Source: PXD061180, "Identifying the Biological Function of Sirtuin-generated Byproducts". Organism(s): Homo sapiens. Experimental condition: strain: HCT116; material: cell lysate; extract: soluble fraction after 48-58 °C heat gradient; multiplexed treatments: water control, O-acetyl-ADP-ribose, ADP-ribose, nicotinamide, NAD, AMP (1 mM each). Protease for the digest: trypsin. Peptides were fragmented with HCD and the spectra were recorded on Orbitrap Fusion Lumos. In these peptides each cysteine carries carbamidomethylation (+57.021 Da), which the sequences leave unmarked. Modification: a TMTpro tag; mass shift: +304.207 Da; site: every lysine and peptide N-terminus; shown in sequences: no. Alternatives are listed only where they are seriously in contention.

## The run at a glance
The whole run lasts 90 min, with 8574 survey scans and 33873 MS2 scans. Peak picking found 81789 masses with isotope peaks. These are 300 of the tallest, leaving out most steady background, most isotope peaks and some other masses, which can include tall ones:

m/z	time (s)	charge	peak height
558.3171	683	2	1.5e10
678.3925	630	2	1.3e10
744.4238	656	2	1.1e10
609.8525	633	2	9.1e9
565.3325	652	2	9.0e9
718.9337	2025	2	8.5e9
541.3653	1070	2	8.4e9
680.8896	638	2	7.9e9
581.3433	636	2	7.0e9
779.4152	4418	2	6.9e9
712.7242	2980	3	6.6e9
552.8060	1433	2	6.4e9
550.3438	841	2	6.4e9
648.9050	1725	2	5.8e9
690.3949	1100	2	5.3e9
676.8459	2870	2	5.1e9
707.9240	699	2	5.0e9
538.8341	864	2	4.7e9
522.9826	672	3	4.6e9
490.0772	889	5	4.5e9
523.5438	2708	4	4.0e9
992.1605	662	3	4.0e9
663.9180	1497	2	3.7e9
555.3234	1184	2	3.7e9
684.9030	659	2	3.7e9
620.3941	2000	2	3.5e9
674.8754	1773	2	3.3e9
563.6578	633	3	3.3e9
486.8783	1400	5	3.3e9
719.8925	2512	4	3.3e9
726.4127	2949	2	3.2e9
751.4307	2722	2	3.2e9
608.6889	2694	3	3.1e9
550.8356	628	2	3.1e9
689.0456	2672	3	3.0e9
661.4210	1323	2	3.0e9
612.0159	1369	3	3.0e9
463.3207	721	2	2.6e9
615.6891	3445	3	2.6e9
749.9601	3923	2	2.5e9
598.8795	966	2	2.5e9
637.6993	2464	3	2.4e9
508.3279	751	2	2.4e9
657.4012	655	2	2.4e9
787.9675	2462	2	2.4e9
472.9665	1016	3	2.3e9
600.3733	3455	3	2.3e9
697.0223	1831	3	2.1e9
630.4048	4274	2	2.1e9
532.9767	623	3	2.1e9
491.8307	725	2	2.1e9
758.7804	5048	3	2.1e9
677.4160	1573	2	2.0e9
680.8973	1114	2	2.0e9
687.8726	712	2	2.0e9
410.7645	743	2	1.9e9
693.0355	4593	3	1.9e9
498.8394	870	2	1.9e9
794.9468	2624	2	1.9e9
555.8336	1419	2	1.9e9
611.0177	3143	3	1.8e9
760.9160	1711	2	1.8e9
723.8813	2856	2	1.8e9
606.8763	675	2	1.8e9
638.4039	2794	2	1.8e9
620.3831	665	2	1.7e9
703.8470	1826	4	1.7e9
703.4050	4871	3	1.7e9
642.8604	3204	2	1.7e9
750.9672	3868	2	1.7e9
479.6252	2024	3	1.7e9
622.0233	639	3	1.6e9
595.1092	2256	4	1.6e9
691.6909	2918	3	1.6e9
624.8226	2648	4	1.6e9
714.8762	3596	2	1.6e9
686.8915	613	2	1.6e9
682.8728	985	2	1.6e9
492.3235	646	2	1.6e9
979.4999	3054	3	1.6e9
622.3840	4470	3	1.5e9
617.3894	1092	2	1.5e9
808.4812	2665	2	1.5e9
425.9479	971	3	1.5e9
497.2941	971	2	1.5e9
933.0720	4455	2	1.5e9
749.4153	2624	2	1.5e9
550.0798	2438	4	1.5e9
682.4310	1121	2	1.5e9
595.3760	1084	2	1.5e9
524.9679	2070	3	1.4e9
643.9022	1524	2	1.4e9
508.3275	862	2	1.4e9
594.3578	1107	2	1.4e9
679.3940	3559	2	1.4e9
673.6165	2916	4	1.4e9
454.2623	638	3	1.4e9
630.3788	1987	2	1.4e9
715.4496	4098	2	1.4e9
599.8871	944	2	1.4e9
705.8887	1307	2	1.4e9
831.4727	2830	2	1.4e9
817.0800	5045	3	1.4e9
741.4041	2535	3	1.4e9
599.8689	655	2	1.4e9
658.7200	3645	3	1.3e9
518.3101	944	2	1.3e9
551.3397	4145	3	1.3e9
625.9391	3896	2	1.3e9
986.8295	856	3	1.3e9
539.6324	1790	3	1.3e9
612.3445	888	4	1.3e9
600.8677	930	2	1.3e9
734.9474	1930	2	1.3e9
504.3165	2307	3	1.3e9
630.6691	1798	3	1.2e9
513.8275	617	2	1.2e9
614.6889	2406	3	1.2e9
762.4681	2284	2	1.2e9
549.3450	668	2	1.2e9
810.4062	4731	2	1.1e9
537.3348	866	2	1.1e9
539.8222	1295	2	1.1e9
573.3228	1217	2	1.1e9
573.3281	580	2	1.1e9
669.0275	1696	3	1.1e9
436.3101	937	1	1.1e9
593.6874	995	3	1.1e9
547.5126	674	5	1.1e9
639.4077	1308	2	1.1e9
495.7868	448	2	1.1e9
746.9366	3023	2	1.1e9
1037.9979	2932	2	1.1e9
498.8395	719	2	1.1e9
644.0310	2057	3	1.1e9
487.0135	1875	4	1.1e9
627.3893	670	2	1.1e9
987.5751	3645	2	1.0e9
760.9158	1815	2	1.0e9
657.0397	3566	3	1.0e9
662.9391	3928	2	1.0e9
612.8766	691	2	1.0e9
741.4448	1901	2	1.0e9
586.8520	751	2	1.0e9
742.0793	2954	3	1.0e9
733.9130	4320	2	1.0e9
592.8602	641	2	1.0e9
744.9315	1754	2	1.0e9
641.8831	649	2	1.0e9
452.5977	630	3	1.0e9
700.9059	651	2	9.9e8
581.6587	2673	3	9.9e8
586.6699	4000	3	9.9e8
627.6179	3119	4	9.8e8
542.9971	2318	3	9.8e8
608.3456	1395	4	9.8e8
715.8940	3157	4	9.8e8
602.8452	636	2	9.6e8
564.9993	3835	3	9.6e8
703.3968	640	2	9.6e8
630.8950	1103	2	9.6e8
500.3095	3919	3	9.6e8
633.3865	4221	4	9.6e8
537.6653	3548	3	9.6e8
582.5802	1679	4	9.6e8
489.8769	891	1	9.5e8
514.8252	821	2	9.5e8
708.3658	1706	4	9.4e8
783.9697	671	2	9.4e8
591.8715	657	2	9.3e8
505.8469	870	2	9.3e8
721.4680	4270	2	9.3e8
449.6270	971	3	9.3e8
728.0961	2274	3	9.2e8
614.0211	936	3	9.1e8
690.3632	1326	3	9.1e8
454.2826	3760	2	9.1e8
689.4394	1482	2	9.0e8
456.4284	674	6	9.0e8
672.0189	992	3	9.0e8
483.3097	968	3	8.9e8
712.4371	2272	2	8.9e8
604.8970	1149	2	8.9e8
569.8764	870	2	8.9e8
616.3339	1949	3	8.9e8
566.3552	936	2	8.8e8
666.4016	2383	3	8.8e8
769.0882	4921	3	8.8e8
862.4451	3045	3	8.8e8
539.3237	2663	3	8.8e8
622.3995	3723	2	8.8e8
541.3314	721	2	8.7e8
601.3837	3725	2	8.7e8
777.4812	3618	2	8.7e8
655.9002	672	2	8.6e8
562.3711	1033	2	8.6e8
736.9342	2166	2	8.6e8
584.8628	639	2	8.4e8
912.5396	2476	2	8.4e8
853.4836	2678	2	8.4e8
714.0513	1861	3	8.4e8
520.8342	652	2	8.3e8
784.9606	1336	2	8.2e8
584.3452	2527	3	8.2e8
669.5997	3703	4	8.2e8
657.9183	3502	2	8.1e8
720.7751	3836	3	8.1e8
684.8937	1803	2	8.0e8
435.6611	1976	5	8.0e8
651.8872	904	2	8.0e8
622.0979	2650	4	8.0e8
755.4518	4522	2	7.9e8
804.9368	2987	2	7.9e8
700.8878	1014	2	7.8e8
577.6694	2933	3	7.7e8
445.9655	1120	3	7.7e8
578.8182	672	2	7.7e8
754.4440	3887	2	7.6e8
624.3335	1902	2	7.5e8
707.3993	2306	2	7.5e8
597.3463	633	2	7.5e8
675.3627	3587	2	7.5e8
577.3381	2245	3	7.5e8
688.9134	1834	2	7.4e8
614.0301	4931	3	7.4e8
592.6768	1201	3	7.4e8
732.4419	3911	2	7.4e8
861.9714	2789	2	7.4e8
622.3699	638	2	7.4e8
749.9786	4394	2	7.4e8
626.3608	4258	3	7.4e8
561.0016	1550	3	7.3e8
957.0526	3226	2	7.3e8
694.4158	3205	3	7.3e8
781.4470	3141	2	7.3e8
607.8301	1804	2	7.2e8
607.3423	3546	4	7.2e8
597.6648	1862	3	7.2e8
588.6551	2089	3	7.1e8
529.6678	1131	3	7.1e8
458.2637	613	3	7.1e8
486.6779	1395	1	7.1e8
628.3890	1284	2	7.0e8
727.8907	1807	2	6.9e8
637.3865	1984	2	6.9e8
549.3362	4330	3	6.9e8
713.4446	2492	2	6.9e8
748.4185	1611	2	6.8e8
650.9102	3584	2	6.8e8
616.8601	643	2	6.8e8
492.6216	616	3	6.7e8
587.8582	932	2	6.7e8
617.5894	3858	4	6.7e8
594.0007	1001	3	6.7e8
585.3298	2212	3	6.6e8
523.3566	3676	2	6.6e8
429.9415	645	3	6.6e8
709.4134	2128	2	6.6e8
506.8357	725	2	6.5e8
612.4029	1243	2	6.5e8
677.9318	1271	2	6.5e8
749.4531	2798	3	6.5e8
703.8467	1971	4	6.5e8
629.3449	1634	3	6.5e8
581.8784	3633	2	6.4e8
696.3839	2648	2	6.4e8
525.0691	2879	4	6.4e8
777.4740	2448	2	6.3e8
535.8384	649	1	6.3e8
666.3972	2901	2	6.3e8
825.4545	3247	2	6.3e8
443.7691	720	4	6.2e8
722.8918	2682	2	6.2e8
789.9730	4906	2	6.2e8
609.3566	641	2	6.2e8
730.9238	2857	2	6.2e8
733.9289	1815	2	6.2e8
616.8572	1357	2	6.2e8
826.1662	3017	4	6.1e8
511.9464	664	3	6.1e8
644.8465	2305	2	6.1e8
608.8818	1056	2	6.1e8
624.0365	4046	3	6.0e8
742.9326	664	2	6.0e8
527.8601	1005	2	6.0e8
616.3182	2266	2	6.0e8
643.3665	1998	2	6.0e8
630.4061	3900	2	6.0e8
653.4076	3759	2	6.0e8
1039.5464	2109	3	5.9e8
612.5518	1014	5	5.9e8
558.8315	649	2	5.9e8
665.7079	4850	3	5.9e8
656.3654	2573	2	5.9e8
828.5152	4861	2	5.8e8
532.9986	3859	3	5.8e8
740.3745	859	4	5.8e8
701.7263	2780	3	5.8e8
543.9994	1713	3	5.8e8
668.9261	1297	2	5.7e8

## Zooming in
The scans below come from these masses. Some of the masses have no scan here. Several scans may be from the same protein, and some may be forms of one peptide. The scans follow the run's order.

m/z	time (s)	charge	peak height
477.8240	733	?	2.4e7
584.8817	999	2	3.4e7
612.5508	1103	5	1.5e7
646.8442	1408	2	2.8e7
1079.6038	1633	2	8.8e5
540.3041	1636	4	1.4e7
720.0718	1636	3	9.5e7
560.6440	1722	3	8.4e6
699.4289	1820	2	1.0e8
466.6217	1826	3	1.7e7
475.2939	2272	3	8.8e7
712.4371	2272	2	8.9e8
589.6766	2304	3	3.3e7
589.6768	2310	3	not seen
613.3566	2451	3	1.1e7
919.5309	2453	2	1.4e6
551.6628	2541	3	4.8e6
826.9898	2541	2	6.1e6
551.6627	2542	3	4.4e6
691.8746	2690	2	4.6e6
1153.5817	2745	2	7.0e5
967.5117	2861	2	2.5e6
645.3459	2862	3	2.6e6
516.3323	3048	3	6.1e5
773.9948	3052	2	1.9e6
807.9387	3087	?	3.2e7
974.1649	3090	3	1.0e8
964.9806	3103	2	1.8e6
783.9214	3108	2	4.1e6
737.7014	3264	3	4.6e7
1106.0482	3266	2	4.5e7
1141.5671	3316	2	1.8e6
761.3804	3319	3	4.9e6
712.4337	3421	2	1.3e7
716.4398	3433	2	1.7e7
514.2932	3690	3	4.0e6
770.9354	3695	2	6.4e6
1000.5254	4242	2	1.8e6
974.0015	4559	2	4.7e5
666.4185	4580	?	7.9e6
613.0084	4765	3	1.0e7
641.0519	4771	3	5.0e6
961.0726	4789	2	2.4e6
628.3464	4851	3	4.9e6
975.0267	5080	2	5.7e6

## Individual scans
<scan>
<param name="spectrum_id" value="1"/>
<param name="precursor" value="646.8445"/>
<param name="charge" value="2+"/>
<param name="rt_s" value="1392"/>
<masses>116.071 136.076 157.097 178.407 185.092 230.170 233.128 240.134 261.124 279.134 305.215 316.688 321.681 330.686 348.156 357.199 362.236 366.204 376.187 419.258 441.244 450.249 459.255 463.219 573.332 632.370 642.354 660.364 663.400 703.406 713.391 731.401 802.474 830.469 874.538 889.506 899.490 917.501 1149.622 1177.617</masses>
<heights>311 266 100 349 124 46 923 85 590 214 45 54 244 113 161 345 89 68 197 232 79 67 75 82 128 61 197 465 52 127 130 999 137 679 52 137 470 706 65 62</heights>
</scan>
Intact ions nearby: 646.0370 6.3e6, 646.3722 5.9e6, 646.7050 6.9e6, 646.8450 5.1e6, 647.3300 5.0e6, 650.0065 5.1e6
First choice: GGPGSAVSPYP (firm, 99%)
From: Annexin A1 (ANXA1, P04083)
Ion assignments:
731.401 b6
917.501 b8
830.469 b7
261.124 y2-18
899.490 b8-18
660.364 b5
116.071 y1
136.076 imm(Y)
419.258 b2
279.134 y2
376.187 y3
642.354 b5-18
348.156 int SPY
802.474 a7
889.506 a8
713.391 b6-18
573.332 b4
703.406 a6
185.092 int SP
157.097 int SP-28
362.236 b1
463.219 y4
1149.622 a10
1177.617 b10
632.370 a5
305.215 cleaved tag

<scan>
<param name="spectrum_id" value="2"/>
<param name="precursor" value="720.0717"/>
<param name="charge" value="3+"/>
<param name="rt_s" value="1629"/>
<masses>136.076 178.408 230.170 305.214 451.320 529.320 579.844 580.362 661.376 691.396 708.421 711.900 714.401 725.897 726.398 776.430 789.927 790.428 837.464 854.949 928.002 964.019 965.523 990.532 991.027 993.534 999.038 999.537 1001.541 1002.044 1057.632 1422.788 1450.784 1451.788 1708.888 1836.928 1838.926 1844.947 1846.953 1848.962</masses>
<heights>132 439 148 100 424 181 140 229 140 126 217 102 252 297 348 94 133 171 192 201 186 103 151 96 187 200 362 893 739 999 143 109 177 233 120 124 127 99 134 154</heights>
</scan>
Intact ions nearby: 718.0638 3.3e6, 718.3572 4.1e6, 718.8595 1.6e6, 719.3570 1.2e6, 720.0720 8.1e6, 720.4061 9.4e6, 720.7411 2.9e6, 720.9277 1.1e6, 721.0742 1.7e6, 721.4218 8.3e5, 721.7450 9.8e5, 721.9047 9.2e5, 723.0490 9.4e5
First choice: LRPGSIETYEQEK (firm, 99%)
From: Dual specificity protein phosphatase 23 (DUSP23, Q9BVJ7)
Ion assignments:
451.320 y1
726.398 b10^2+ iso1
725.897 b10^2+
714.401 prec-17^3+
1451.788 b10 iso1
580.362 y2
708.421 y3
837.464 y4
529.320 b7^2+
1450.784 b10
790.428 b11^2+ iso1
1057.632 b7
579.844 b8^2+
661.376 b9^2+
789.927 b11^2+
136.076 imm(Y)
691.396 y3-17
1422.788 a10
305.214 cleaved tag

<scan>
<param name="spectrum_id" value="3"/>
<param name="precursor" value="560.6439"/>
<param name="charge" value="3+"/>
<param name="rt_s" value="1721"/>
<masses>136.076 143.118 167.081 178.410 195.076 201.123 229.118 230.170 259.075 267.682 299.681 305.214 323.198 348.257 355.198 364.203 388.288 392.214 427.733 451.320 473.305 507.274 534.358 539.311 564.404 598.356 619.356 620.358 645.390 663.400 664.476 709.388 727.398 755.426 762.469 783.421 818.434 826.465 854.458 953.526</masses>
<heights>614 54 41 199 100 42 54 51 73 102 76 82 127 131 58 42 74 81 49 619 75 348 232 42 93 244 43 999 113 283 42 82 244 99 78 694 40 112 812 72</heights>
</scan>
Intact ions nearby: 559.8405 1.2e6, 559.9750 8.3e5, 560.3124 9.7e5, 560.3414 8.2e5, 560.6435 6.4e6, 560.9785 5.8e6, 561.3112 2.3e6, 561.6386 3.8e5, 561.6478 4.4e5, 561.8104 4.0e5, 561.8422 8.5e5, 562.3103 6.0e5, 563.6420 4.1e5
First choice: SDLYAVEM(ox)K (firm, 99%)
From: Omega-amidase NIT2 (NIT2, Q9NQR4)
Ion assignments:
620.358 b3
854.458 b5
783.421 b4
451.320 y1
136.076 imm(Y)
507.274 b2
663.400 y3-64
598.356 y2
727.398 y3
534.358 y2-64
826.465 y4
267.682 y2-64^2+
755.426 a4
305.214 cleaved tag
709.388 y3-18
762.469 y4-64
299.681 y2^2+
953.526 b6
355.198 y3-18^2+
229.118 int DL
539.311 prec-64^3+
201.123 int DL-28
364.203 y3^2+

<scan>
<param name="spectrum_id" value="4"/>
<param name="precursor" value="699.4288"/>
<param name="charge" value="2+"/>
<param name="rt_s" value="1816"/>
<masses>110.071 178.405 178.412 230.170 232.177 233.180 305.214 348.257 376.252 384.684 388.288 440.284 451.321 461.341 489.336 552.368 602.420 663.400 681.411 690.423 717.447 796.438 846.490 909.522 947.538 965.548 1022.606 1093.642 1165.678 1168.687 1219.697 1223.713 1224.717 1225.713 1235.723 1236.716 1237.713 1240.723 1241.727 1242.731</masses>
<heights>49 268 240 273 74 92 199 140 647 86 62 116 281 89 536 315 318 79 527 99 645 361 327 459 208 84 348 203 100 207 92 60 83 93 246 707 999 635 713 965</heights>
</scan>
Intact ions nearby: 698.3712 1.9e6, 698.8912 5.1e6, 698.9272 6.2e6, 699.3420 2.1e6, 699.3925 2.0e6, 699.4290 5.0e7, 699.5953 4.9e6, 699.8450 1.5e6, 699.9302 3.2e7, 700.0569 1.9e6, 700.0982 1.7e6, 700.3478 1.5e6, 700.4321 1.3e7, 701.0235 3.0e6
First choice: AILDETK (firm, 99%)
From: Annexin A1 (ANXA1, P04083)
Ion assignments:
376.252 b1
717.447 b4
489.336 b2
681.411 y3
909.522 y5
796.438 y4
1022.606 y6
846.490 b5
602.420 b3
552.368 y2
451.321 y1
947.538 b6
305.214 cleaved tag
348.257 a1
690.423 prec-18^2+
461.341 a2
663.400 y3-18

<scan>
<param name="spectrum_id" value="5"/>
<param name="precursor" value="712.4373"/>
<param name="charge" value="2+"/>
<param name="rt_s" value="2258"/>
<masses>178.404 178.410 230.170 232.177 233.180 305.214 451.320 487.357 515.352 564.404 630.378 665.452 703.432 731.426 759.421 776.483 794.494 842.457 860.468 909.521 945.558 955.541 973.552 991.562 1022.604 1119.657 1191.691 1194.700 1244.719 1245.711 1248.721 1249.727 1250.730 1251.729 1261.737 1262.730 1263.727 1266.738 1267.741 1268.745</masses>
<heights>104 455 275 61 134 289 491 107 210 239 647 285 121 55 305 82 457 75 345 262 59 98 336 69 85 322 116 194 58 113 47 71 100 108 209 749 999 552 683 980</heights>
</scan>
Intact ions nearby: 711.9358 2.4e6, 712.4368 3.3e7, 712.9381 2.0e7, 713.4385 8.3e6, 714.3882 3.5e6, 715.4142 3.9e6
First choice: PLDETLK (firm, 99%)
From: Annexin A1 (ANXA1, P04083)
Ion assignments:
630.378 b3
451.320 y1
794.494 y4
860.468 b5
973.552 b6
759.421 b4
305.214 cleaved tag
665.452 y3
909.521 y5
564.404 y2
515.352 b2
703.432 prec-18^2+
487.357 a2
955.541 b6-18
1022.604 y6
776.483 y4-18
842.457 b5-18
945.558 a6
731.426 a4

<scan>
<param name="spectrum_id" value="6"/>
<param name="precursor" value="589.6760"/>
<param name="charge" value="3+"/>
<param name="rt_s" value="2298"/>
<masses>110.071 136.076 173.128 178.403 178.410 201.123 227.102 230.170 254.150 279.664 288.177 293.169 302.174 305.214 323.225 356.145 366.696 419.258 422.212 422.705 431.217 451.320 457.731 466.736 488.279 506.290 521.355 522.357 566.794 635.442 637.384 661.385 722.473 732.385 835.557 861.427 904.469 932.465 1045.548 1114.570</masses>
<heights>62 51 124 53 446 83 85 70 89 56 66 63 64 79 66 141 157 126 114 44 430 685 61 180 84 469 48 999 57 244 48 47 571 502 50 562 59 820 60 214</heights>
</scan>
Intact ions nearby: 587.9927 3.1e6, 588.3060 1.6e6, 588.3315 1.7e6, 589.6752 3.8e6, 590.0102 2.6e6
First choice: NSPEEAISLAK (firm, 99%)
From: 14-3-3 protein sigma (SFN, P31947)
Ion assignments:
522.357 y2
932.465 b6
451.320 y1
722.473 y4
861.427 b5
732.385 b4
506.290 b2
635.442 y3
1114.570 b8-18
356.145 int PEE
419.258 b1
173.128 int IS-28
227.102 int PE
488.279 b2-18
201.123 int IS
305.214 cleaved tag
1045.548 b7
904.469 a6
835.557 y5

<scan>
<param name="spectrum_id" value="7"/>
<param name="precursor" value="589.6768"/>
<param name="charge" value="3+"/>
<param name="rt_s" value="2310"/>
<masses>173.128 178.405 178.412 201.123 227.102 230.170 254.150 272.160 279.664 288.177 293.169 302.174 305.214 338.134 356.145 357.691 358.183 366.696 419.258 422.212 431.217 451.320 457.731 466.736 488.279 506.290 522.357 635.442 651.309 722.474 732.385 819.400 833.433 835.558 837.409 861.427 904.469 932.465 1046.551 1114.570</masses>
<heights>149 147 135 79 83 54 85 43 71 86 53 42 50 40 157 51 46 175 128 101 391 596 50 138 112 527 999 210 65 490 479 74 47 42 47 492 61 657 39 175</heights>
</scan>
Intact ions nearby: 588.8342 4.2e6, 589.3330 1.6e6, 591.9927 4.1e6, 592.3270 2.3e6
Same precursor as scan 6 and at about the same time. The peaks in common include that scan's b4, b5, b6, y1, y2, y3, y4 and y5.
First choice: NSPEEAISLAK (firm, 99%)
From: 14-3-3 protein sigma (SFN, P31947)
Ion assignments:
522.357 y2
932.465 b6
451.320 y1
506.290 b2
861.427 b5
722.474 y4
732.385 b4
635.442 y3
1114.570 b8-18
356.145 int PEE
173.128 int IS-28
419.258 b1
488.279 b2-18
254.150 int AIS-18
227.102 int PE
201.123 int IS
904.469 a6
305.214 cleaved tag
833.433 a5
272.160 int AIS
835.558 y5
338.134 int PEE-18

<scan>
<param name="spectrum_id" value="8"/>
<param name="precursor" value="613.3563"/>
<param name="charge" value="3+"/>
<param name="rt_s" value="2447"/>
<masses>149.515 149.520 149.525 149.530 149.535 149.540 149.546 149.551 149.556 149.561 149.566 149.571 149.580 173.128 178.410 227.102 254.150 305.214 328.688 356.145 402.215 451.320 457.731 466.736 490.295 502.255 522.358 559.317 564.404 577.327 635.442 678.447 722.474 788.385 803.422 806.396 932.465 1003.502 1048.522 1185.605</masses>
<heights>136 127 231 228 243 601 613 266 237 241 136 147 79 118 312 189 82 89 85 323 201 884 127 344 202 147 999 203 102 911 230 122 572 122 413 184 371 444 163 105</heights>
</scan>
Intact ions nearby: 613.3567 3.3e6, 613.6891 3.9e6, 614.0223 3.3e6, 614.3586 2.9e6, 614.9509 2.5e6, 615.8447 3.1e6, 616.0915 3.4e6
Against scan 7, the neutral mass is about 71.04 Da heavier. Shared peaks include that scan's y1, y2, y3 and y4. Shifted by that mass: that scan's b1 to 490.295 (b2 here), b2 to 577.327 (b3 here), b4 to 803.422 (b5 here), b5 to 932.465 (b6 here), b6 to 1003.502 (b7 here).
First choice: ANSPEEAISLAK (firm, 99%)
From: 14-3-3 protein sigma (SFN, P31947)
Ion assignments:
522.358 y2
577.327 b3
451.320 y1
722.474 y4
1003.502 b7
803.422 b5
932.465 b6
356.145 int PEE
635.442 y3
559.317 b3-18
490.295 b2
227.102 int PE
1185.605 b9-18
305.214 cleaved tag

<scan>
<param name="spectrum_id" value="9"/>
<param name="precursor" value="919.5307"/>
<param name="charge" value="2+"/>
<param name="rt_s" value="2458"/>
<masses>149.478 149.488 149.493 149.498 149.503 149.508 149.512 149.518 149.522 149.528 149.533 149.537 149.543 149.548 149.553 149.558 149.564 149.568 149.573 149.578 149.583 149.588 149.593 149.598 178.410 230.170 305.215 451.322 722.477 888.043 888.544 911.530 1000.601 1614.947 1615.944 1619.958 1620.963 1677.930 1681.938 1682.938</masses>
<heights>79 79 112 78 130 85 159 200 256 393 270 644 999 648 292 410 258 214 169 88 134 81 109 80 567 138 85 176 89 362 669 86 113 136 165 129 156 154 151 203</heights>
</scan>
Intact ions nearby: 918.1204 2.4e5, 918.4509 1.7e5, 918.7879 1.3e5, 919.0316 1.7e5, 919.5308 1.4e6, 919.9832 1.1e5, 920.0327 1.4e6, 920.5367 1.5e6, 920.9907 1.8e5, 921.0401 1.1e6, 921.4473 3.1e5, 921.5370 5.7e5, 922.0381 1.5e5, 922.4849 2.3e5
First choice: ANSPEEAISLAK (tentative, 45%)
From: 14-3-3 protein sigma (SFN, P31947), if the peptide is right
Ion assignments:
451.322 y1
722.477 y4
305.215 cleaved tag

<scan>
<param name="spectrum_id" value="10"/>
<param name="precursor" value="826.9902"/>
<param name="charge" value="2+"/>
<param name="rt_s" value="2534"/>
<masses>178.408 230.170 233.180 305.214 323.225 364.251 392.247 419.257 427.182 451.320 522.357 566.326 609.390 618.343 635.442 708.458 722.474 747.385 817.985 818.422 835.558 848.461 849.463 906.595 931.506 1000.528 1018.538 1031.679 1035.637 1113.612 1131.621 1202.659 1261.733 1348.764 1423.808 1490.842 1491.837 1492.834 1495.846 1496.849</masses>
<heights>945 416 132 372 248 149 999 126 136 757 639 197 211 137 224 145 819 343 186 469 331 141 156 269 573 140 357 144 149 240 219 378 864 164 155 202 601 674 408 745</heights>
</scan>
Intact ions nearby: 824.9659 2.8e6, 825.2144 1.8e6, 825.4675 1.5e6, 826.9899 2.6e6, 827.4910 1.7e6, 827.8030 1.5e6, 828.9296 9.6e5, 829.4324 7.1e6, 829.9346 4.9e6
Against scan 6, the neutral mass is about 114.04 Da lighter. Recurring here: that scan's y1, y2, y3, y4 and y5. Moved by the same mass: scan 6's b2 to 392.247 (b1 here), b4 to 618.343 (b3 here), b5 to 747.385 (b4 here), b6 to 818.422 (b5 here), b7 to 931.506 (b6 here).
First choice: SPEEAISLAK (firm, 99%)
From: 14-3-3 protein sigma (SFN, P31947)
Ion assignments:
392.247 b1
1261.733 y9
722.474 y4
451.320 y1
522.357 y2
931.506 b6
818.422 b5
1202.659 b9
305.214 cleaved tag
1018.538 b7
747.385 b4
835.558 y5
906.595 y6
1113.612 b8-18
635.442 y3
1131.621 b8
817.985 prec-18^2+
364.251 a1
1035.637 y7
1000.528 b7-18
618.343 b3
427.182 int PEEA

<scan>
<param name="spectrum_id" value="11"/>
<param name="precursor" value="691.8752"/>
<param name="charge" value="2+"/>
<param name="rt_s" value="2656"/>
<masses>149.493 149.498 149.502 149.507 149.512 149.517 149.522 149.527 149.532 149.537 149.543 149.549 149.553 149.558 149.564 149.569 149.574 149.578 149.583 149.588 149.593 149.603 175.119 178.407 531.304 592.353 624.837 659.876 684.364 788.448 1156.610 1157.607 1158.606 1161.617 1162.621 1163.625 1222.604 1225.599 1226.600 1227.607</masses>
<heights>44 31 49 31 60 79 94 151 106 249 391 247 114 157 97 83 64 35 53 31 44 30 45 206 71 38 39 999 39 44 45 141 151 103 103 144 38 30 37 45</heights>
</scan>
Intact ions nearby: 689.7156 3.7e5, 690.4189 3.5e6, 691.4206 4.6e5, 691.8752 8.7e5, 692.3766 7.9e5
First choice: unknown

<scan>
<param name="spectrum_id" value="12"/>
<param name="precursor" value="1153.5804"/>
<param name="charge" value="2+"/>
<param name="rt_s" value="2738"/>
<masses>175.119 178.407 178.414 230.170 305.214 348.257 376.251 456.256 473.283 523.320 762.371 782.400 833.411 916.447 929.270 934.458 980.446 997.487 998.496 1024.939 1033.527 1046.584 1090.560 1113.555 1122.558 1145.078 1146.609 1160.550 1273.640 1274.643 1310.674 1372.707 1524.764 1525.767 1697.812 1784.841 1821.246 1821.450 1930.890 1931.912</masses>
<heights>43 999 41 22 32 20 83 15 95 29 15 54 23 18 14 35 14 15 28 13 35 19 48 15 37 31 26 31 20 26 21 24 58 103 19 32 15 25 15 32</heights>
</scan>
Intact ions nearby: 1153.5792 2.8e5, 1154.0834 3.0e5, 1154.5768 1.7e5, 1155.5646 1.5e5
First choice: AFSGDSQYIVTASSDNLAR (firm, 99%)
From: Target of rapamycin complex subunit LST8 (MLST8, Q9BVC4)
Ion assignments:
1525.767 y14 iso1
473.283 y4
376.251 b1
1524.764 y14
782.400 b5
175.119 y1
934.458 y9
1033.527 y10
305.214 cleaved tag
1145.078 prec-17^2+
1160.550 b8
523.320 b2
1274.643 b9 iso1
1146.609 y11
1372.707 b10
833.411 y8
1273.640 b9
348.257 a1
916.447 y9-18
997.487 b7
456.256 y4-17
762.371 y7

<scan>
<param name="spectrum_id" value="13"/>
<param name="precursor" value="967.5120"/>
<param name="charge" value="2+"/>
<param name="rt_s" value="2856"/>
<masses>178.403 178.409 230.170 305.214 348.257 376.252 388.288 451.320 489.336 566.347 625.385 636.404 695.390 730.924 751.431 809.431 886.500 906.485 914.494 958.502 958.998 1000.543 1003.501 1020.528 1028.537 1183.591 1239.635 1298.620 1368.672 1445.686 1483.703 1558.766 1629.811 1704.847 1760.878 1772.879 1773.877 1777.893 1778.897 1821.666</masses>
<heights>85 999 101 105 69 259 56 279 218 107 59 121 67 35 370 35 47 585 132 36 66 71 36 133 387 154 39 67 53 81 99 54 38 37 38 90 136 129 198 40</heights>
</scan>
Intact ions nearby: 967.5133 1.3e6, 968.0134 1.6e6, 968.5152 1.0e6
First choice: ALFDYNPNEDK (firm, 99%)
From: MAGUK p55 subfamily member 7 (MPP7, Q5T2T1)
Ion assignments:
906.485 y5
1028.537 b6
751.431 b4
451.320 y1
376.252 b1
489.336 b2
1183.591 y7
1020.528 y6
914.494 b5
636.404 b3
566.347 y2
305.214 cleaved tag
1483.703 b10
1445.686 y9
1000.543 a6
348.257 a1
1298.620 y8
695.390 y3
958.998 prec-17^2+
1558.766 y10
1368.672 b9
886.500 a5
1239.635 b8
1003.501 y6-17
958.502 prec-18^2+
809.431 y4

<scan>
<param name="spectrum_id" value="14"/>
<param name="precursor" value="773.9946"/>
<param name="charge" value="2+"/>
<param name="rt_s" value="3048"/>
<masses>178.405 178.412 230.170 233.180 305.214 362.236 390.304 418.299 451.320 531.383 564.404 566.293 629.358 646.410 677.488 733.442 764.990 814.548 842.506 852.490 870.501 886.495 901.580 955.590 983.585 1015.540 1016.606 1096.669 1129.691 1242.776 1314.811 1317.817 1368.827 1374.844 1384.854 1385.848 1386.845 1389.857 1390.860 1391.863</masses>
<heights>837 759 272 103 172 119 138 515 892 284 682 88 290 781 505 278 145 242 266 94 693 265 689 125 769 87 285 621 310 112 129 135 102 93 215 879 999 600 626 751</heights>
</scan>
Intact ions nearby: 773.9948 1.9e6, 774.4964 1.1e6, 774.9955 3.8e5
First choice: LLDSHLIK (firm, 99%)
From: 14-3-3 protein sigma (SFN, P31947)
Ion assignments:
451.320 y1
646.410 b3
983.585 b6
870.501 b5
901.580 y5
564.404 y2
1096.669 b7
418.299 b1
677.488 y3
1129.691 y7
1016.606 y6
531.383 b2
733.442 b4
842.506 a5
814.548 y4
305.214 cleaved tag
764.990 prec-18^2+
390.304 a1
955.590 a6
852.490 b5-18

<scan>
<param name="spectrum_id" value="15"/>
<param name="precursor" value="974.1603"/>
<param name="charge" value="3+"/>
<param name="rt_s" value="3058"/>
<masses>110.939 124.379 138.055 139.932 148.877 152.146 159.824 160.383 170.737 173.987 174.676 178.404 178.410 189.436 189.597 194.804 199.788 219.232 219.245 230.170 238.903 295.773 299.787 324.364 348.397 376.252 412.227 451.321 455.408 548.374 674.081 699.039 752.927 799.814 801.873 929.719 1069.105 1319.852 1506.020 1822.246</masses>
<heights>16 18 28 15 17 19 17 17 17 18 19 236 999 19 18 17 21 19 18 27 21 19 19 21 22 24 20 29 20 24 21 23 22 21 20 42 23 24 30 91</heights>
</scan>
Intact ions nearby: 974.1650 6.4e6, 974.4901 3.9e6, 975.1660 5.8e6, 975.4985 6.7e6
First choice: no peptide assigned

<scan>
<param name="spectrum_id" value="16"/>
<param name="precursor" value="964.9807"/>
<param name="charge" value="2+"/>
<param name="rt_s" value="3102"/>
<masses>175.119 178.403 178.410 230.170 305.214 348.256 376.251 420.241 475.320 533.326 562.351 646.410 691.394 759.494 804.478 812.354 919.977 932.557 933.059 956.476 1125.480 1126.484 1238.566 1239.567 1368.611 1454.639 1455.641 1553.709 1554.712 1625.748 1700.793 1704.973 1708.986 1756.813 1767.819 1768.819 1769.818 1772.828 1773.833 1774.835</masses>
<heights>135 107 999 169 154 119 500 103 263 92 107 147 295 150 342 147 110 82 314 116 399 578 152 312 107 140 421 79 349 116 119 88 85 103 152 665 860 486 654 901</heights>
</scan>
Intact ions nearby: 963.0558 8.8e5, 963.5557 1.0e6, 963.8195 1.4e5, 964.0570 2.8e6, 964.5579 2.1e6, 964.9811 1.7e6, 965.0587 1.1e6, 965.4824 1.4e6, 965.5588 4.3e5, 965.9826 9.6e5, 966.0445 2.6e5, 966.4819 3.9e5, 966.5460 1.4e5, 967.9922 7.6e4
First choice: AVSELPSECGFCLR (firm, 99%)
From: Zinc finger TRAF-type-containing protein 1 (ZFTRAF1, P0DTL6)
Ion assignments:
376.251 b1
1125.480 y9
804.478 b5
691.394 b4
475.320 b2
305.214 cleaved tag
1238.566 y10
812.354 y6
1454.639 y12
175.119 y1
348.256 a1
956.476 prec-17^2+
562.351 b3
1553.709 y13

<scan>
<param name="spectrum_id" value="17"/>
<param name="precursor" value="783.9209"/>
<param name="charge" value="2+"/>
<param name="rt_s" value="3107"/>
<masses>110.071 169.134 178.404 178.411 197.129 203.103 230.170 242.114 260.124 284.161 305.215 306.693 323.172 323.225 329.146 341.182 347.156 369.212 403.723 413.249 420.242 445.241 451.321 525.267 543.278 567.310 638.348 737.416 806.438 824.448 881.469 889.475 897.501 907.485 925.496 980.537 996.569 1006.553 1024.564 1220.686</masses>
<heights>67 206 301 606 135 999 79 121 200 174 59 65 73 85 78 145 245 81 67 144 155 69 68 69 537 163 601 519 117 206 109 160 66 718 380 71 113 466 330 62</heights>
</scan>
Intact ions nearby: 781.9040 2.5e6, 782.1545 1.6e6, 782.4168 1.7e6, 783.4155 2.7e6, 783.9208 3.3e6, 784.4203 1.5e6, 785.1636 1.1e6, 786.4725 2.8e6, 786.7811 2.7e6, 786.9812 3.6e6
First choice: DFAVSTVPVSGPS (firm, 99%)
From: Putative hydrolase DDAH2 (DDAH2, O95865)
Ion assignments:
203.103 y2
907.485 b6-18
638.348 b3
543.278 y6
737.416 b4
1006.553 b7-18
925.496 b6
1024.564 b7
347.156 y4
169.134 int VP-28
824.448 b5
260.124 y3
284.161 int PVS
567.310 b2
420.242 b1
341.182 int PVSG
197.129 int VP
242.114 y3-18
806.438 b5-18
996.569 a7
329.146 y4-18
525.267 y6-18
897.501 a6
1220.686 b9
305.215 cleaved tag

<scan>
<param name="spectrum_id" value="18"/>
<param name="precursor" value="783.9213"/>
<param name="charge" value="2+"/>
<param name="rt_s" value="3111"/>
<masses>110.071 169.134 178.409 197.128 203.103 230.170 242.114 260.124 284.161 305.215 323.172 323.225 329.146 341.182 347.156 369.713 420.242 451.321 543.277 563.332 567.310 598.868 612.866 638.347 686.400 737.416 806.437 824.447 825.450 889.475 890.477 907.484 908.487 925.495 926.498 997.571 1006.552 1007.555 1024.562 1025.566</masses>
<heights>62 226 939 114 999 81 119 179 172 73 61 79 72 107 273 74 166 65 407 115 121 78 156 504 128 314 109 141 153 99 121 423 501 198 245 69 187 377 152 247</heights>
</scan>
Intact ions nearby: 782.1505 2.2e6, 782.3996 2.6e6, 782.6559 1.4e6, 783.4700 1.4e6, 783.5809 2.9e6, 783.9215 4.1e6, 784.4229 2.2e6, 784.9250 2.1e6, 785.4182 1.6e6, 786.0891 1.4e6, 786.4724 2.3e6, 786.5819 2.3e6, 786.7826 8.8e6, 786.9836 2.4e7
Same precursor as scan 17 and at about the same time. Shared peaks include that scan's b4, b5, b6, b7, y2, y3, y4 and y6.
First choice: DFAVSTVPVSGPS (firm, 99%)
From: Putative hydrolase DDAH2 (DDAH2, O95865)
Ion assignments:
203.103 y2
638.347 b3
907.484 b6-18
543.277 y6
737.416 b4
347.156 y4
169.134 int VP-28
925.495 b6
1006.552 b7-18
260.124 y3
284.161 int PVS
420.242 b1
1024.562 b7
824.447 b5
567.310 b2
242.114 y3-18
197.128 int VP
806.437 b5-18
341.182 int PVSG
305.215 cleaved tag
329.146 y4-18

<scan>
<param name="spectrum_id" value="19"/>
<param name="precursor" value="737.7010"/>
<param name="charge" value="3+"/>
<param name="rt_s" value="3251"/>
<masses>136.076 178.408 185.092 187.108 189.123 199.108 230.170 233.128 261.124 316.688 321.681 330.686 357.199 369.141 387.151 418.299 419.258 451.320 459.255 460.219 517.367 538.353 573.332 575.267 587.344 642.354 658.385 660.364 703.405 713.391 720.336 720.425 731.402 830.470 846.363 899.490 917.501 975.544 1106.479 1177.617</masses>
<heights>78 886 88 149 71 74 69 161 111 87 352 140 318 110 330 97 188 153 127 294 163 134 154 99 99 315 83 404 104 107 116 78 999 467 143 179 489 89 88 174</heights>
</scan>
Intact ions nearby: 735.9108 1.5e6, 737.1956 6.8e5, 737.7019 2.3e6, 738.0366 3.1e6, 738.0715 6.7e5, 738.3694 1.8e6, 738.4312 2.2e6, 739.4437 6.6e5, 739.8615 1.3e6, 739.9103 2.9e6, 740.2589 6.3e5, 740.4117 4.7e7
Relative to scan 1, the neutral mass is about 918.41 Da heavier. Shared peaks include that scan's b2, b4, b5, b6, b7, b8 and b10.
First choice: GGPGSAVSPYPTFNPSSDVA (good, 90%)
From: Annexin A1 (ANXA1, P04083)
Ion assignments:
731.402 b6
917.501 b8
830.470 b7
660.364 b5
387.151 int PSSD
642.354 b5-18
460.219 int PTFN
419.258 b2
899.490 b8-18
1177.617 b10
233.128 int PY-28
573.332 b4
187.108 int VS
720.336 int PYPTFN
261.124 int PY
713.391 b6-18
703.405 a6
575.267 y6
185.092 int SP
136.076 imm(Y)
199.108 int PT
189.123 y2

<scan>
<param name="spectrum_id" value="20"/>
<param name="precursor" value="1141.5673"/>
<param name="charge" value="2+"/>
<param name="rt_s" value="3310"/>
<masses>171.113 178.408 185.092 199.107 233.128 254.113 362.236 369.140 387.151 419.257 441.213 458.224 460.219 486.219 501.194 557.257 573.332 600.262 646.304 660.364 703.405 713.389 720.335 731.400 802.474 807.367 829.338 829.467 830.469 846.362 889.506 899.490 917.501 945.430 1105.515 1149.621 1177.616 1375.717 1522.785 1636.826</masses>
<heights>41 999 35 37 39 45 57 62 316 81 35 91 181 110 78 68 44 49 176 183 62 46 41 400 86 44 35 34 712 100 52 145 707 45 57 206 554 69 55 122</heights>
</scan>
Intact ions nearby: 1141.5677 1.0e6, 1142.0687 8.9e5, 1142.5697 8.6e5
Compared with scan 19, the neutral mass is about 71.04 Da heavier. Shared peaks include scan 19's b2, b4, b5, b6, b7, b8 and b10. Shifted by that mass: that scan's y6 to 646.304 (y7 here).
First choice: GGPGSAVSPYPTFNPSSDVAA (firm, 99%)
From: Annexin A1 (ANXA1, P04083)
Ion assignments:
830.469 b7
917.501 b8
1177.616 b10
731.400 b6
387.151 int PSSD
1149.621 a10
660.364 b5
460.219 int PTFN
646.304 y7
899.490 b8-18
1636.826 b14
486.219 int PSSDV
802.474 a7
419.257 b2
1375.717 b12
557.257 int PSSDVA
703.405 a6
1105.515 y11
362.236 b1
1522.785 b13
889.506 a8
713.389 b6-18
573.332 b4
171.113 int AV
720.335 int PYPTFN
199.107 int PT
185.092 int SP

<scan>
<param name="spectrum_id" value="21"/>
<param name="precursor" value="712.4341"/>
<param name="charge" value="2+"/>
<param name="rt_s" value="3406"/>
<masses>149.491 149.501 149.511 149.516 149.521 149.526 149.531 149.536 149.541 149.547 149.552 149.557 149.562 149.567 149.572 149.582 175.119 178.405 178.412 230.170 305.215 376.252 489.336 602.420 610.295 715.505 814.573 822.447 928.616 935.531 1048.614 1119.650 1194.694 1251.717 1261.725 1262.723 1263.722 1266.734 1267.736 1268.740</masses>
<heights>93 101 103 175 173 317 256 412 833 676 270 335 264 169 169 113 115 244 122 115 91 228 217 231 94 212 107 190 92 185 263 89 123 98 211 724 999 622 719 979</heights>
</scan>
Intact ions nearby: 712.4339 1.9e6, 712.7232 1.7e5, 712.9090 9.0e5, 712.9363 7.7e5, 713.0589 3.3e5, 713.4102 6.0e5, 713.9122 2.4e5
First choice: ALILVGGYGTR (firm, 99%)
From: Mannose-1-phosphate guanylyltransferase catalytic subunit beta (GMPPB, Q9Y5P6)
Ion assignments:
1048.614 y10
602.420 b3
376.252 b1
489.336 b2
715.505 b4
822.447 y8
935.531 y9
175.119 y1
814.573 b5
610.295 y6
928.616 b7
305.215 cleaved tag

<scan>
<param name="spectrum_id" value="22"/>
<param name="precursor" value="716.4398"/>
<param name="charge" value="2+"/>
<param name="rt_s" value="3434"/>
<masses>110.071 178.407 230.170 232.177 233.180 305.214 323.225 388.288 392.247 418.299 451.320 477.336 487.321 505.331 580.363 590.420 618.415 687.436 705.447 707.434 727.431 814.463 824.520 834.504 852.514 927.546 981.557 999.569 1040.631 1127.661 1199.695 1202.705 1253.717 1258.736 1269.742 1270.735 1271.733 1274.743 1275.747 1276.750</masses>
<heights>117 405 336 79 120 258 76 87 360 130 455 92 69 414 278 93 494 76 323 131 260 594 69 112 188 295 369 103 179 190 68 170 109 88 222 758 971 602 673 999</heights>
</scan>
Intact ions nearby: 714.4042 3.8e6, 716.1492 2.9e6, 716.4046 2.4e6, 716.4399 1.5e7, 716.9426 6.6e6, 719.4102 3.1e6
First choice: SLLSFEK (firm, 99%)
From: Zinc finger TRAF-type-containing protein 1 (ZFTRAF1, P0DTL6) (or a close relative)
Ion assignments:
814.463 y4
618.415 b3
451.320 y1
505.331 b2
981.557 b6
392.247 b1
705.447 b4
927.546 y5
580.363 y2
727.431 y3
305.214 cleaved tag
852.514 b5
1040.631 y6
707.434 prec-18^2+
834.504 b5-18
590.420 a3
477.336 a2
687.436 b4-18
487.321 b2-18
824.520 a5

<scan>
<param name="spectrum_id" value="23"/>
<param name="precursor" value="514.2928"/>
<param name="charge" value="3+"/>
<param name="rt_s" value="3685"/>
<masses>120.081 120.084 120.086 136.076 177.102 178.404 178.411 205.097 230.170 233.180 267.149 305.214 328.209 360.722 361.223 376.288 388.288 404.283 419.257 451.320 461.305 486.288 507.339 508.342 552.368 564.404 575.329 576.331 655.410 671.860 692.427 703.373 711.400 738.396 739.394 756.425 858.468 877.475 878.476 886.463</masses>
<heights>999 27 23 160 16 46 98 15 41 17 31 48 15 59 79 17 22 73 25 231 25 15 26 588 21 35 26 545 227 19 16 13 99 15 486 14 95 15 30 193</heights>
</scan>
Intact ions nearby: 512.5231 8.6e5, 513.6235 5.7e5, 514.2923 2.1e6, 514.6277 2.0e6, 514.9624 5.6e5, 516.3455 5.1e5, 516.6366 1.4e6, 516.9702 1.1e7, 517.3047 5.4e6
First choice: VGDYFFGK (firm, 99%)
From: Endoplasmic reticulum aminopeptidase 1 (ERAP1, Q9NZ08)
Ion assignments:
120.081 imm(F)
508.342 y2
576.331 b3
739.394 b4
451.320 y1
655.410 y3
886.463 b5
136.076 imm(Y)
711.400 a4
858.468 a5
404.283 b1
305.214 cleaved tag
461.305 b2
376.288 a1
177.102 int FG-28
328.209 y3^2+
205.097 int FG

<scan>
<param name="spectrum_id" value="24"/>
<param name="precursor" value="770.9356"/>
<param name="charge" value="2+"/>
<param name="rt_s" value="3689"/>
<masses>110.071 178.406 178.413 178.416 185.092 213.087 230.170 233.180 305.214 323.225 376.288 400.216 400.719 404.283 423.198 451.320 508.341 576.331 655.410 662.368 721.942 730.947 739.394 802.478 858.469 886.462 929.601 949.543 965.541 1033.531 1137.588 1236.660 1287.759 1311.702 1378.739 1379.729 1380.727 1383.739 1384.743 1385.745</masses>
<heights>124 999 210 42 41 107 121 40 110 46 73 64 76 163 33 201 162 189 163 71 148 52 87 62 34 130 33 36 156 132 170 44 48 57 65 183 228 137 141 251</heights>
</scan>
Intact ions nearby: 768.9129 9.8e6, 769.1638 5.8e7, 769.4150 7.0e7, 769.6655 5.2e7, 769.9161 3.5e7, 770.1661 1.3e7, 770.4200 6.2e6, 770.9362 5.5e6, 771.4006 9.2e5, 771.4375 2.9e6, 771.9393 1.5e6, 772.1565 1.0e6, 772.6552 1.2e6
The same neutral mass as scan 23, at another charge and at about the same time. Shared peaks include that scan's b1, b3, b4, b5, y1, y2 and y3.
First choice: VGDYFFGK (firm, 99%)
From: Endoplasmic reticulum aminopeptidase 1 (ERAP1, Q9NZ08)
Ion assignments:
451.320 y1
576.331 b3
1137.588 y7
404.283 b1
655.410 y3
508.341 y2
965.541 y5
1033.531 b6
886.462 b5
305.214 cleaved tag
739.394 b4
376.288 a1
802.478 y4
858.469 a5

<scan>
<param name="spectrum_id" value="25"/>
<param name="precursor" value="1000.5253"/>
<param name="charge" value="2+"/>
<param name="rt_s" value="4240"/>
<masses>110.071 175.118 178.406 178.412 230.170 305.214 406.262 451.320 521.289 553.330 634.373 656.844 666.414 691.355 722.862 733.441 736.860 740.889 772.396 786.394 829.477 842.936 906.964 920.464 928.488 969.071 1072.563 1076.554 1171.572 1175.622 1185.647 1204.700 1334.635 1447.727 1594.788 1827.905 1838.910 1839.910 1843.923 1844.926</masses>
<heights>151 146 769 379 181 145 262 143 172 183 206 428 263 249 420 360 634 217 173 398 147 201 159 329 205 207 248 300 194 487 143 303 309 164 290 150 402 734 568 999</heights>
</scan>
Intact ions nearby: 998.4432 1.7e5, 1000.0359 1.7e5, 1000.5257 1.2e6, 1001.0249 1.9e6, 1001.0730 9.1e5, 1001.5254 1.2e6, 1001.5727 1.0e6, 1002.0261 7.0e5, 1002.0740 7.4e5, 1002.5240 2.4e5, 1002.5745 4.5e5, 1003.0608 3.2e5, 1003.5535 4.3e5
First choice: TFLYNELYVYNTR (firm, 99%)
From: Kelch domain-containing protein 4 (KLHDC4, Q8TBB5)
Ion assignments:
1334.635 y10
1594.788 y12
666.414 b3
406.262 b1
1072.563 b6
928.488 y7
1171.572 y9
553.330 b2
1447.727 y11
829.477 b4
175.118 y1
305.214 cleaved tag
1185.647 b7

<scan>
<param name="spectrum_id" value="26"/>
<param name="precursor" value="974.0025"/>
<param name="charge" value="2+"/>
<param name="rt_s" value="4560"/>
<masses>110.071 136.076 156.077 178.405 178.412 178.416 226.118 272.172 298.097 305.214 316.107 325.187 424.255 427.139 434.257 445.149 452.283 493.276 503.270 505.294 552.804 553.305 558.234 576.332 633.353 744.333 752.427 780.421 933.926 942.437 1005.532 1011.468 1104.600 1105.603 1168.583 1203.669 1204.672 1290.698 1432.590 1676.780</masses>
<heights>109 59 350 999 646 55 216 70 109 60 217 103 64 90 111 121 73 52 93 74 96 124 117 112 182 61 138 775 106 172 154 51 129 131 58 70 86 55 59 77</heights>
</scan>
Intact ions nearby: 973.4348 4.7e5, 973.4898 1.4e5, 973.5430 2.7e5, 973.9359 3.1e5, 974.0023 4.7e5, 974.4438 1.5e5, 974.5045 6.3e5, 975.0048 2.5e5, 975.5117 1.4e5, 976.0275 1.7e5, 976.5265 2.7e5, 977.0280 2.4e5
First choice: EAAGFPQVVSVIECH (firm, 99%)
From: Protein PRR14L (PRR14L, Q5THK1)
Ion assignments:
780.421 b5
156.077 y1
316.107 y2
226.118 int PQ
633.353 b4
1005.532 b7
752.427 a5
1105.603 b8 iso1
1104.600 b8
445.149 y3
558.234 y4
576.332 b3
434.257 b1
110.071 imm(H)
298.097 y2-18
325.187 int PQV
427.139 y3-18
1204.672 b9 iso1
505.294 b2
1203.669 b9
424.255 int PQVV
744.333 y6
305.214 cleaved tag
1290.698 b10

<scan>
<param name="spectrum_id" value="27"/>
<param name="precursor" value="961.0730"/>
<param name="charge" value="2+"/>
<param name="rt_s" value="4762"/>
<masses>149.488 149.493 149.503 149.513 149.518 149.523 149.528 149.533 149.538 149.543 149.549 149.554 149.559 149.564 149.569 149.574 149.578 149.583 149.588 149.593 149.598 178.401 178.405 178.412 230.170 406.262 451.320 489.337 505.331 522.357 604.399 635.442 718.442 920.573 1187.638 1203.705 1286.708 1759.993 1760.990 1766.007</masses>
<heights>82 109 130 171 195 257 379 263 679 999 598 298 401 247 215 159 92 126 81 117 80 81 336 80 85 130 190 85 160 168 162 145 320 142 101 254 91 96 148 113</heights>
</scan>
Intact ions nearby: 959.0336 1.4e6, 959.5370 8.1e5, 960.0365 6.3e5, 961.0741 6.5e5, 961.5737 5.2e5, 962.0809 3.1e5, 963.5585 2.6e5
First choice: TVVNPWGEVLAK (firm, 99%)
From: Omega-amidase NIT2 (NIT2, Q9NQR4)
Ion assignments:
718.442 b4
1203.705 y8
451.320 y1
522.357 y2
604.399 b3
505.331 b2
635.442 y3
920.573 y6
406.262 b1
1187.638 b8
1286.708 b9

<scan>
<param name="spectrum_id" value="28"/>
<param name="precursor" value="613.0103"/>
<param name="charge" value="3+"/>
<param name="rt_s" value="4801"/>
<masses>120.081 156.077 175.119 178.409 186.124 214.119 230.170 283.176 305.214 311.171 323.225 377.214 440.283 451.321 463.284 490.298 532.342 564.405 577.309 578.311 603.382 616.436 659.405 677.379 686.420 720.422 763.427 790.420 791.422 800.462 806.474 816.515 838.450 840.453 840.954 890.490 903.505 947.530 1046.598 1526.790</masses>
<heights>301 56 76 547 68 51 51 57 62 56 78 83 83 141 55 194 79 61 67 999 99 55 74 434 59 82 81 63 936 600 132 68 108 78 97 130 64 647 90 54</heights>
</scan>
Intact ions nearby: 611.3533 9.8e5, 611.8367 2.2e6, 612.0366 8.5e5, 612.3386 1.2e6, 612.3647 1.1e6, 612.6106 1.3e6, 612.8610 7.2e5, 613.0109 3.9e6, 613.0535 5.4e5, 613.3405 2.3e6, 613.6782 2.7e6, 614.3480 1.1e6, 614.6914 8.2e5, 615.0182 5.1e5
First choice: GTDVNVFNT(-h2o)ILTTR (good, 90%)
From: Annexin A1 (ANXA1, P04083)
Ion assignments:
578.311 b3
791.422 b5
947.530 y8
800.462 y7
677.379 b4
120.081 imm(F)
490.298 y4
890.490 b6
603.382 y5
1046.598 y9
377.214 y3
763.427 a5
175.119 y1
186.124 int VN-28
305.214 cleaved tag
686.420 y6
311.171 int NT(-h2o)I
463.284 b2
214.119 int VN

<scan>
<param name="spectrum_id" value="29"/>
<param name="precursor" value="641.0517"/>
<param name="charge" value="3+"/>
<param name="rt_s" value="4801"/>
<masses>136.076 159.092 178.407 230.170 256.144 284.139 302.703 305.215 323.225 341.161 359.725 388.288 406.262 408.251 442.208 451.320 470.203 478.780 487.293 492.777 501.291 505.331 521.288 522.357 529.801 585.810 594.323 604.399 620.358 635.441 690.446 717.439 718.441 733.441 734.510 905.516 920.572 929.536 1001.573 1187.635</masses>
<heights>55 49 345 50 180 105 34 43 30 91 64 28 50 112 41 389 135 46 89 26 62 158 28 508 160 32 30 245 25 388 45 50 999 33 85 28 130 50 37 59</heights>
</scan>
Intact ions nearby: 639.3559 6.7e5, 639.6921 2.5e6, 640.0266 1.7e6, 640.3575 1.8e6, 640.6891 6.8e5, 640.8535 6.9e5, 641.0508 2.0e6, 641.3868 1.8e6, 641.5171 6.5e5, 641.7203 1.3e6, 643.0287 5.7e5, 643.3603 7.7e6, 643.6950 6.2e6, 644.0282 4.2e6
Same neutral mass as scan 27, in a different charge state. Shared peaks include scan 27's b2, b3, b4, b8, y1, y2, y3 and y6.
First choice: TVVNPWGEVLAK (firm, 99%)
From: Omega-amidase NIT2 (NIT2, Q9NQR4)
Ion assignments:
718.441 b4
522.357 y2
451.320 y1
635.441 y3
604.399 b3
256.144 int PW-28
505.331 b2
470.203 int PWGE
920.572 y6
284.139 int PW
341.161 int PWG
734.510 y4
1187.635 b8
406.262 b1
159.092 imm(W)
690.446 a4
305.215 cleaved tag
1001.573 b6

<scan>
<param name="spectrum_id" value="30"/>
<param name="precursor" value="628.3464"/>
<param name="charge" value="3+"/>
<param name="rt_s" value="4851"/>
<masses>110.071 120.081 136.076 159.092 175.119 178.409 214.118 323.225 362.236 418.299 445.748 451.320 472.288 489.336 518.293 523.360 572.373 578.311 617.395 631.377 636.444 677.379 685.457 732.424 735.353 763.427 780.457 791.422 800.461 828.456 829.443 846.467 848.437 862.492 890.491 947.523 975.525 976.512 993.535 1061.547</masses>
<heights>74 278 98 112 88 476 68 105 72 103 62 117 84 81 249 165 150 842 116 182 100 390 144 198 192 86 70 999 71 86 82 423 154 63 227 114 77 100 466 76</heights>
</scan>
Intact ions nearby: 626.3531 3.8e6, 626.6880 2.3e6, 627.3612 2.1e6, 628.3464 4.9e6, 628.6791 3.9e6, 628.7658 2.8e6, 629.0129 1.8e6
First choice: GTDVNVFNTILT(fo)TR (tentative, 45%); alternatively GTDVNVFNTILTT(fo)R (tentative, 45%)
Positional isomers that this scan does not fully resolve.
From: Annexin A1 (ANXA1, P04083)
Ion assignments (top candidate):
791.422 b5
578.311 b3
993.535 y8
846.467 y7
677.379 b4
120.081 imm(F)
518.293 y4
890.491 b6
732.424 y6
631.377 y5
976.512 y8-17
175.119 y1
828.456 y7-18
763.427 a5
829.443 y7-17
975.525 y8-18
362.236 b1
214.118 int VN
862.492 a6

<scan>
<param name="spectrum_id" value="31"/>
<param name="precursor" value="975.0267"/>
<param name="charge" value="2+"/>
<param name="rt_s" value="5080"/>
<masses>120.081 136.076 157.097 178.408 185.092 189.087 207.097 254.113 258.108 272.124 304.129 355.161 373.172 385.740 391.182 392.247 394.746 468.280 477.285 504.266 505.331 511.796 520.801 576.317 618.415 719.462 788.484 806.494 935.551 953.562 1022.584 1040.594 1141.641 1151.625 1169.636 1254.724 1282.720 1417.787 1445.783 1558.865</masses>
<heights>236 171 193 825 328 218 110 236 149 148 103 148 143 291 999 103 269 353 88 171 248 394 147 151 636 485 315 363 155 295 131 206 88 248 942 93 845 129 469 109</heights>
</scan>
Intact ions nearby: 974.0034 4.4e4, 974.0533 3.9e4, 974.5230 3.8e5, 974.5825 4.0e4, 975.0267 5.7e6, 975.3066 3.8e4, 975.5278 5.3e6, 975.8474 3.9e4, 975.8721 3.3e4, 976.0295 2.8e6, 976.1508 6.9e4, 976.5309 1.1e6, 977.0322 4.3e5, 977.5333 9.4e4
First choice: SLITSFSELYLPSST (firm, 99%)
From: Enolase-phosphatase E1 (ENOPH1, Q9UHY7)
Ion assignments:
391.182 y4
1169.636 b8
1282.720 b9
618.415 b3
719.462 b4
1445.783 b10
806.494 b5
185.092 int PS
788.484 b5-18
953.562 b6
1151.625 b8-18
505.331 b2
120.081 imm(F)
254.113 int PSS-18
189.087 y2-18
1040.594 b7
157.097 int PS-28
504.266 y5
136.076 imm(Y)
935.551 b6-18
272.124 int PSS
373.172 y4-18
1022.584 b7-18
1417.787 a10
207.097 y2
1558.865 b11
392.247 b1
1254.724 a9
1141.641 a8

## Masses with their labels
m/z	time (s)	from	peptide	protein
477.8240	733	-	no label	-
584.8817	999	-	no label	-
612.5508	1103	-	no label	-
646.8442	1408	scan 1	GGPGSAVSPYP	ANXA1
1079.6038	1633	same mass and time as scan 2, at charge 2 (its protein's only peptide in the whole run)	LRPGSIETYEQEK	DUSP23 (rests on one peptide)
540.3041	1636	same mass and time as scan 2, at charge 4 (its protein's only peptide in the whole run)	LRPGSIETYEQEK	DUSP23 (rests on one peptide)
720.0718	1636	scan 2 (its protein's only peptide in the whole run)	LRPGSIETYEQEK	DUSP23 (rests on one peptide)
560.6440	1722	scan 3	SDLYAVEM(ox)K	NIT2
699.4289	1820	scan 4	AILDETK	ANXA1
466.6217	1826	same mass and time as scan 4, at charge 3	AILDETK	ANXA1
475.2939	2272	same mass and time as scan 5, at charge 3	PLDETLK	ANXA1
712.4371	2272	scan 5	PLDETLK	ANXA1
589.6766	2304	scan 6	NSPEEAISLAK	SFN
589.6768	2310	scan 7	NSPEEAISLAK	SFN
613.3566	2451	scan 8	ANSPEEAISLAK	SFN
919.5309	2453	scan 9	ANSPEEAISLAK (only a guess)	SFN, if the peptide is right
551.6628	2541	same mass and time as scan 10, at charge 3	SPEEAISLAK	SFN
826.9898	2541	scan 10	SPEEAISLAK	SFN
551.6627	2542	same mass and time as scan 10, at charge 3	SPEEAISLAK	SFN
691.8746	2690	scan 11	no label	-
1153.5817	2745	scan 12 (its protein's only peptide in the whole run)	AFSGDSQYIVTASSDNLAR	MLST8 (rests on one peptide)
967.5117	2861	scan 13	ALFDYNPNEDK	MPP7
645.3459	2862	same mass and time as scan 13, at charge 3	ALFDYNPNEDK	MPP7
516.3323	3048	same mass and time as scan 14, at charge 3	LLDSHLIK	SFN
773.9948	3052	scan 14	LLDSHLIK	SFN
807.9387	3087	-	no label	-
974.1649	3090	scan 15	no label	-
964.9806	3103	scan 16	AVSELPSECGFCLR	ZFTRAF1
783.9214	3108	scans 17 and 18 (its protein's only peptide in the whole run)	DFAVSTVPVSGPS	DDAH2 (rests on one peptide)
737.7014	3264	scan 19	GGPGSAVSPYPTFNPSSDVA	ANXA1
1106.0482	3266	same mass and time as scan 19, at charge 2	GGPGSAVSPYPTFNPSSDVA	ANXA1
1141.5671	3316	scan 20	GGPGSAVSPYPTFNPSSDVAA	ANXA1
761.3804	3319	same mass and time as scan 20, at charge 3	GGPGSAVSPYPTFNPSSDVAA	ANXA1
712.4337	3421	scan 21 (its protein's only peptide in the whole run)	ALILVGGYGTR	GMPPB (rests on one peptide)
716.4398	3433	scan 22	SLLSFEK	ZFTRAF1 (or a close relative)
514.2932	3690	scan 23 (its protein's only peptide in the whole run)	VGDYFFGK	ERAP1 (rests on one peptide)
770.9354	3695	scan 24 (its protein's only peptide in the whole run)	VGDYFFGK	ERAP1 (rests on one peptide)
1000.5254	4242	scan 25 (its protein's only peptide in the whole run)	TFLYNELYVYNTR	KLHDC4 (rests on one peptide)
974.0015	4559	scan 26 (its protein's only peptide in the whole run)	EAAGFPQVVSVIECH	PRR14L (rests on one peptide)
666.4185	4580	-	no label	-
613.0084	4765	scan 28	GTDVNVFNT(-h2o)ILTTR	ANXA1
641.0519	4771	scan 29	TVVNPWGEVLAK	NIT2
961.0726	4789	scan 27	TVVNPWGEVLAK	NIT2
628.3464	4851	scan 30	GTDVNVFNTILT(fo)TR (site uncertain)	ANXA1
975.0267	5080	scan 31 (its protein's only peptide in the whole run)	SLITSFSELYLPSST	ENOPH1 (rests on one peptide)

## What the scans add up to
- Scans 1, 4, 5, 19, 20, 28 and 30: 6 peptides of Annexin A1 (ANXA1, P04083). These scans cover residues 30-50, 91-97, 215-228 and 326-332 of its 346 residues.
- Scans 3, 27 and 29: 2 peptides of Omega-amidase NIT2 (NIT2, Q9NQR4). These scans cover residues 223-234 and 266-274 of its 276 residues.
- Scans 6, 7, 8, 10 and 14: 4 peptides of 14-3-3 protein sigma (SFN, P31947). These scans cover residues 102-109 and 184-195 of its 248 residues. Scan 9 may belong here too.
- Scans 16 and 22: 2 peptides of Zinc finger TRAF-type-containing protein 1 (ZFTRAF1, P0DTL6). These scans cover residues 173-186 and 264-270 of its 404 residues. 1 of the peptides could also come from a close relative.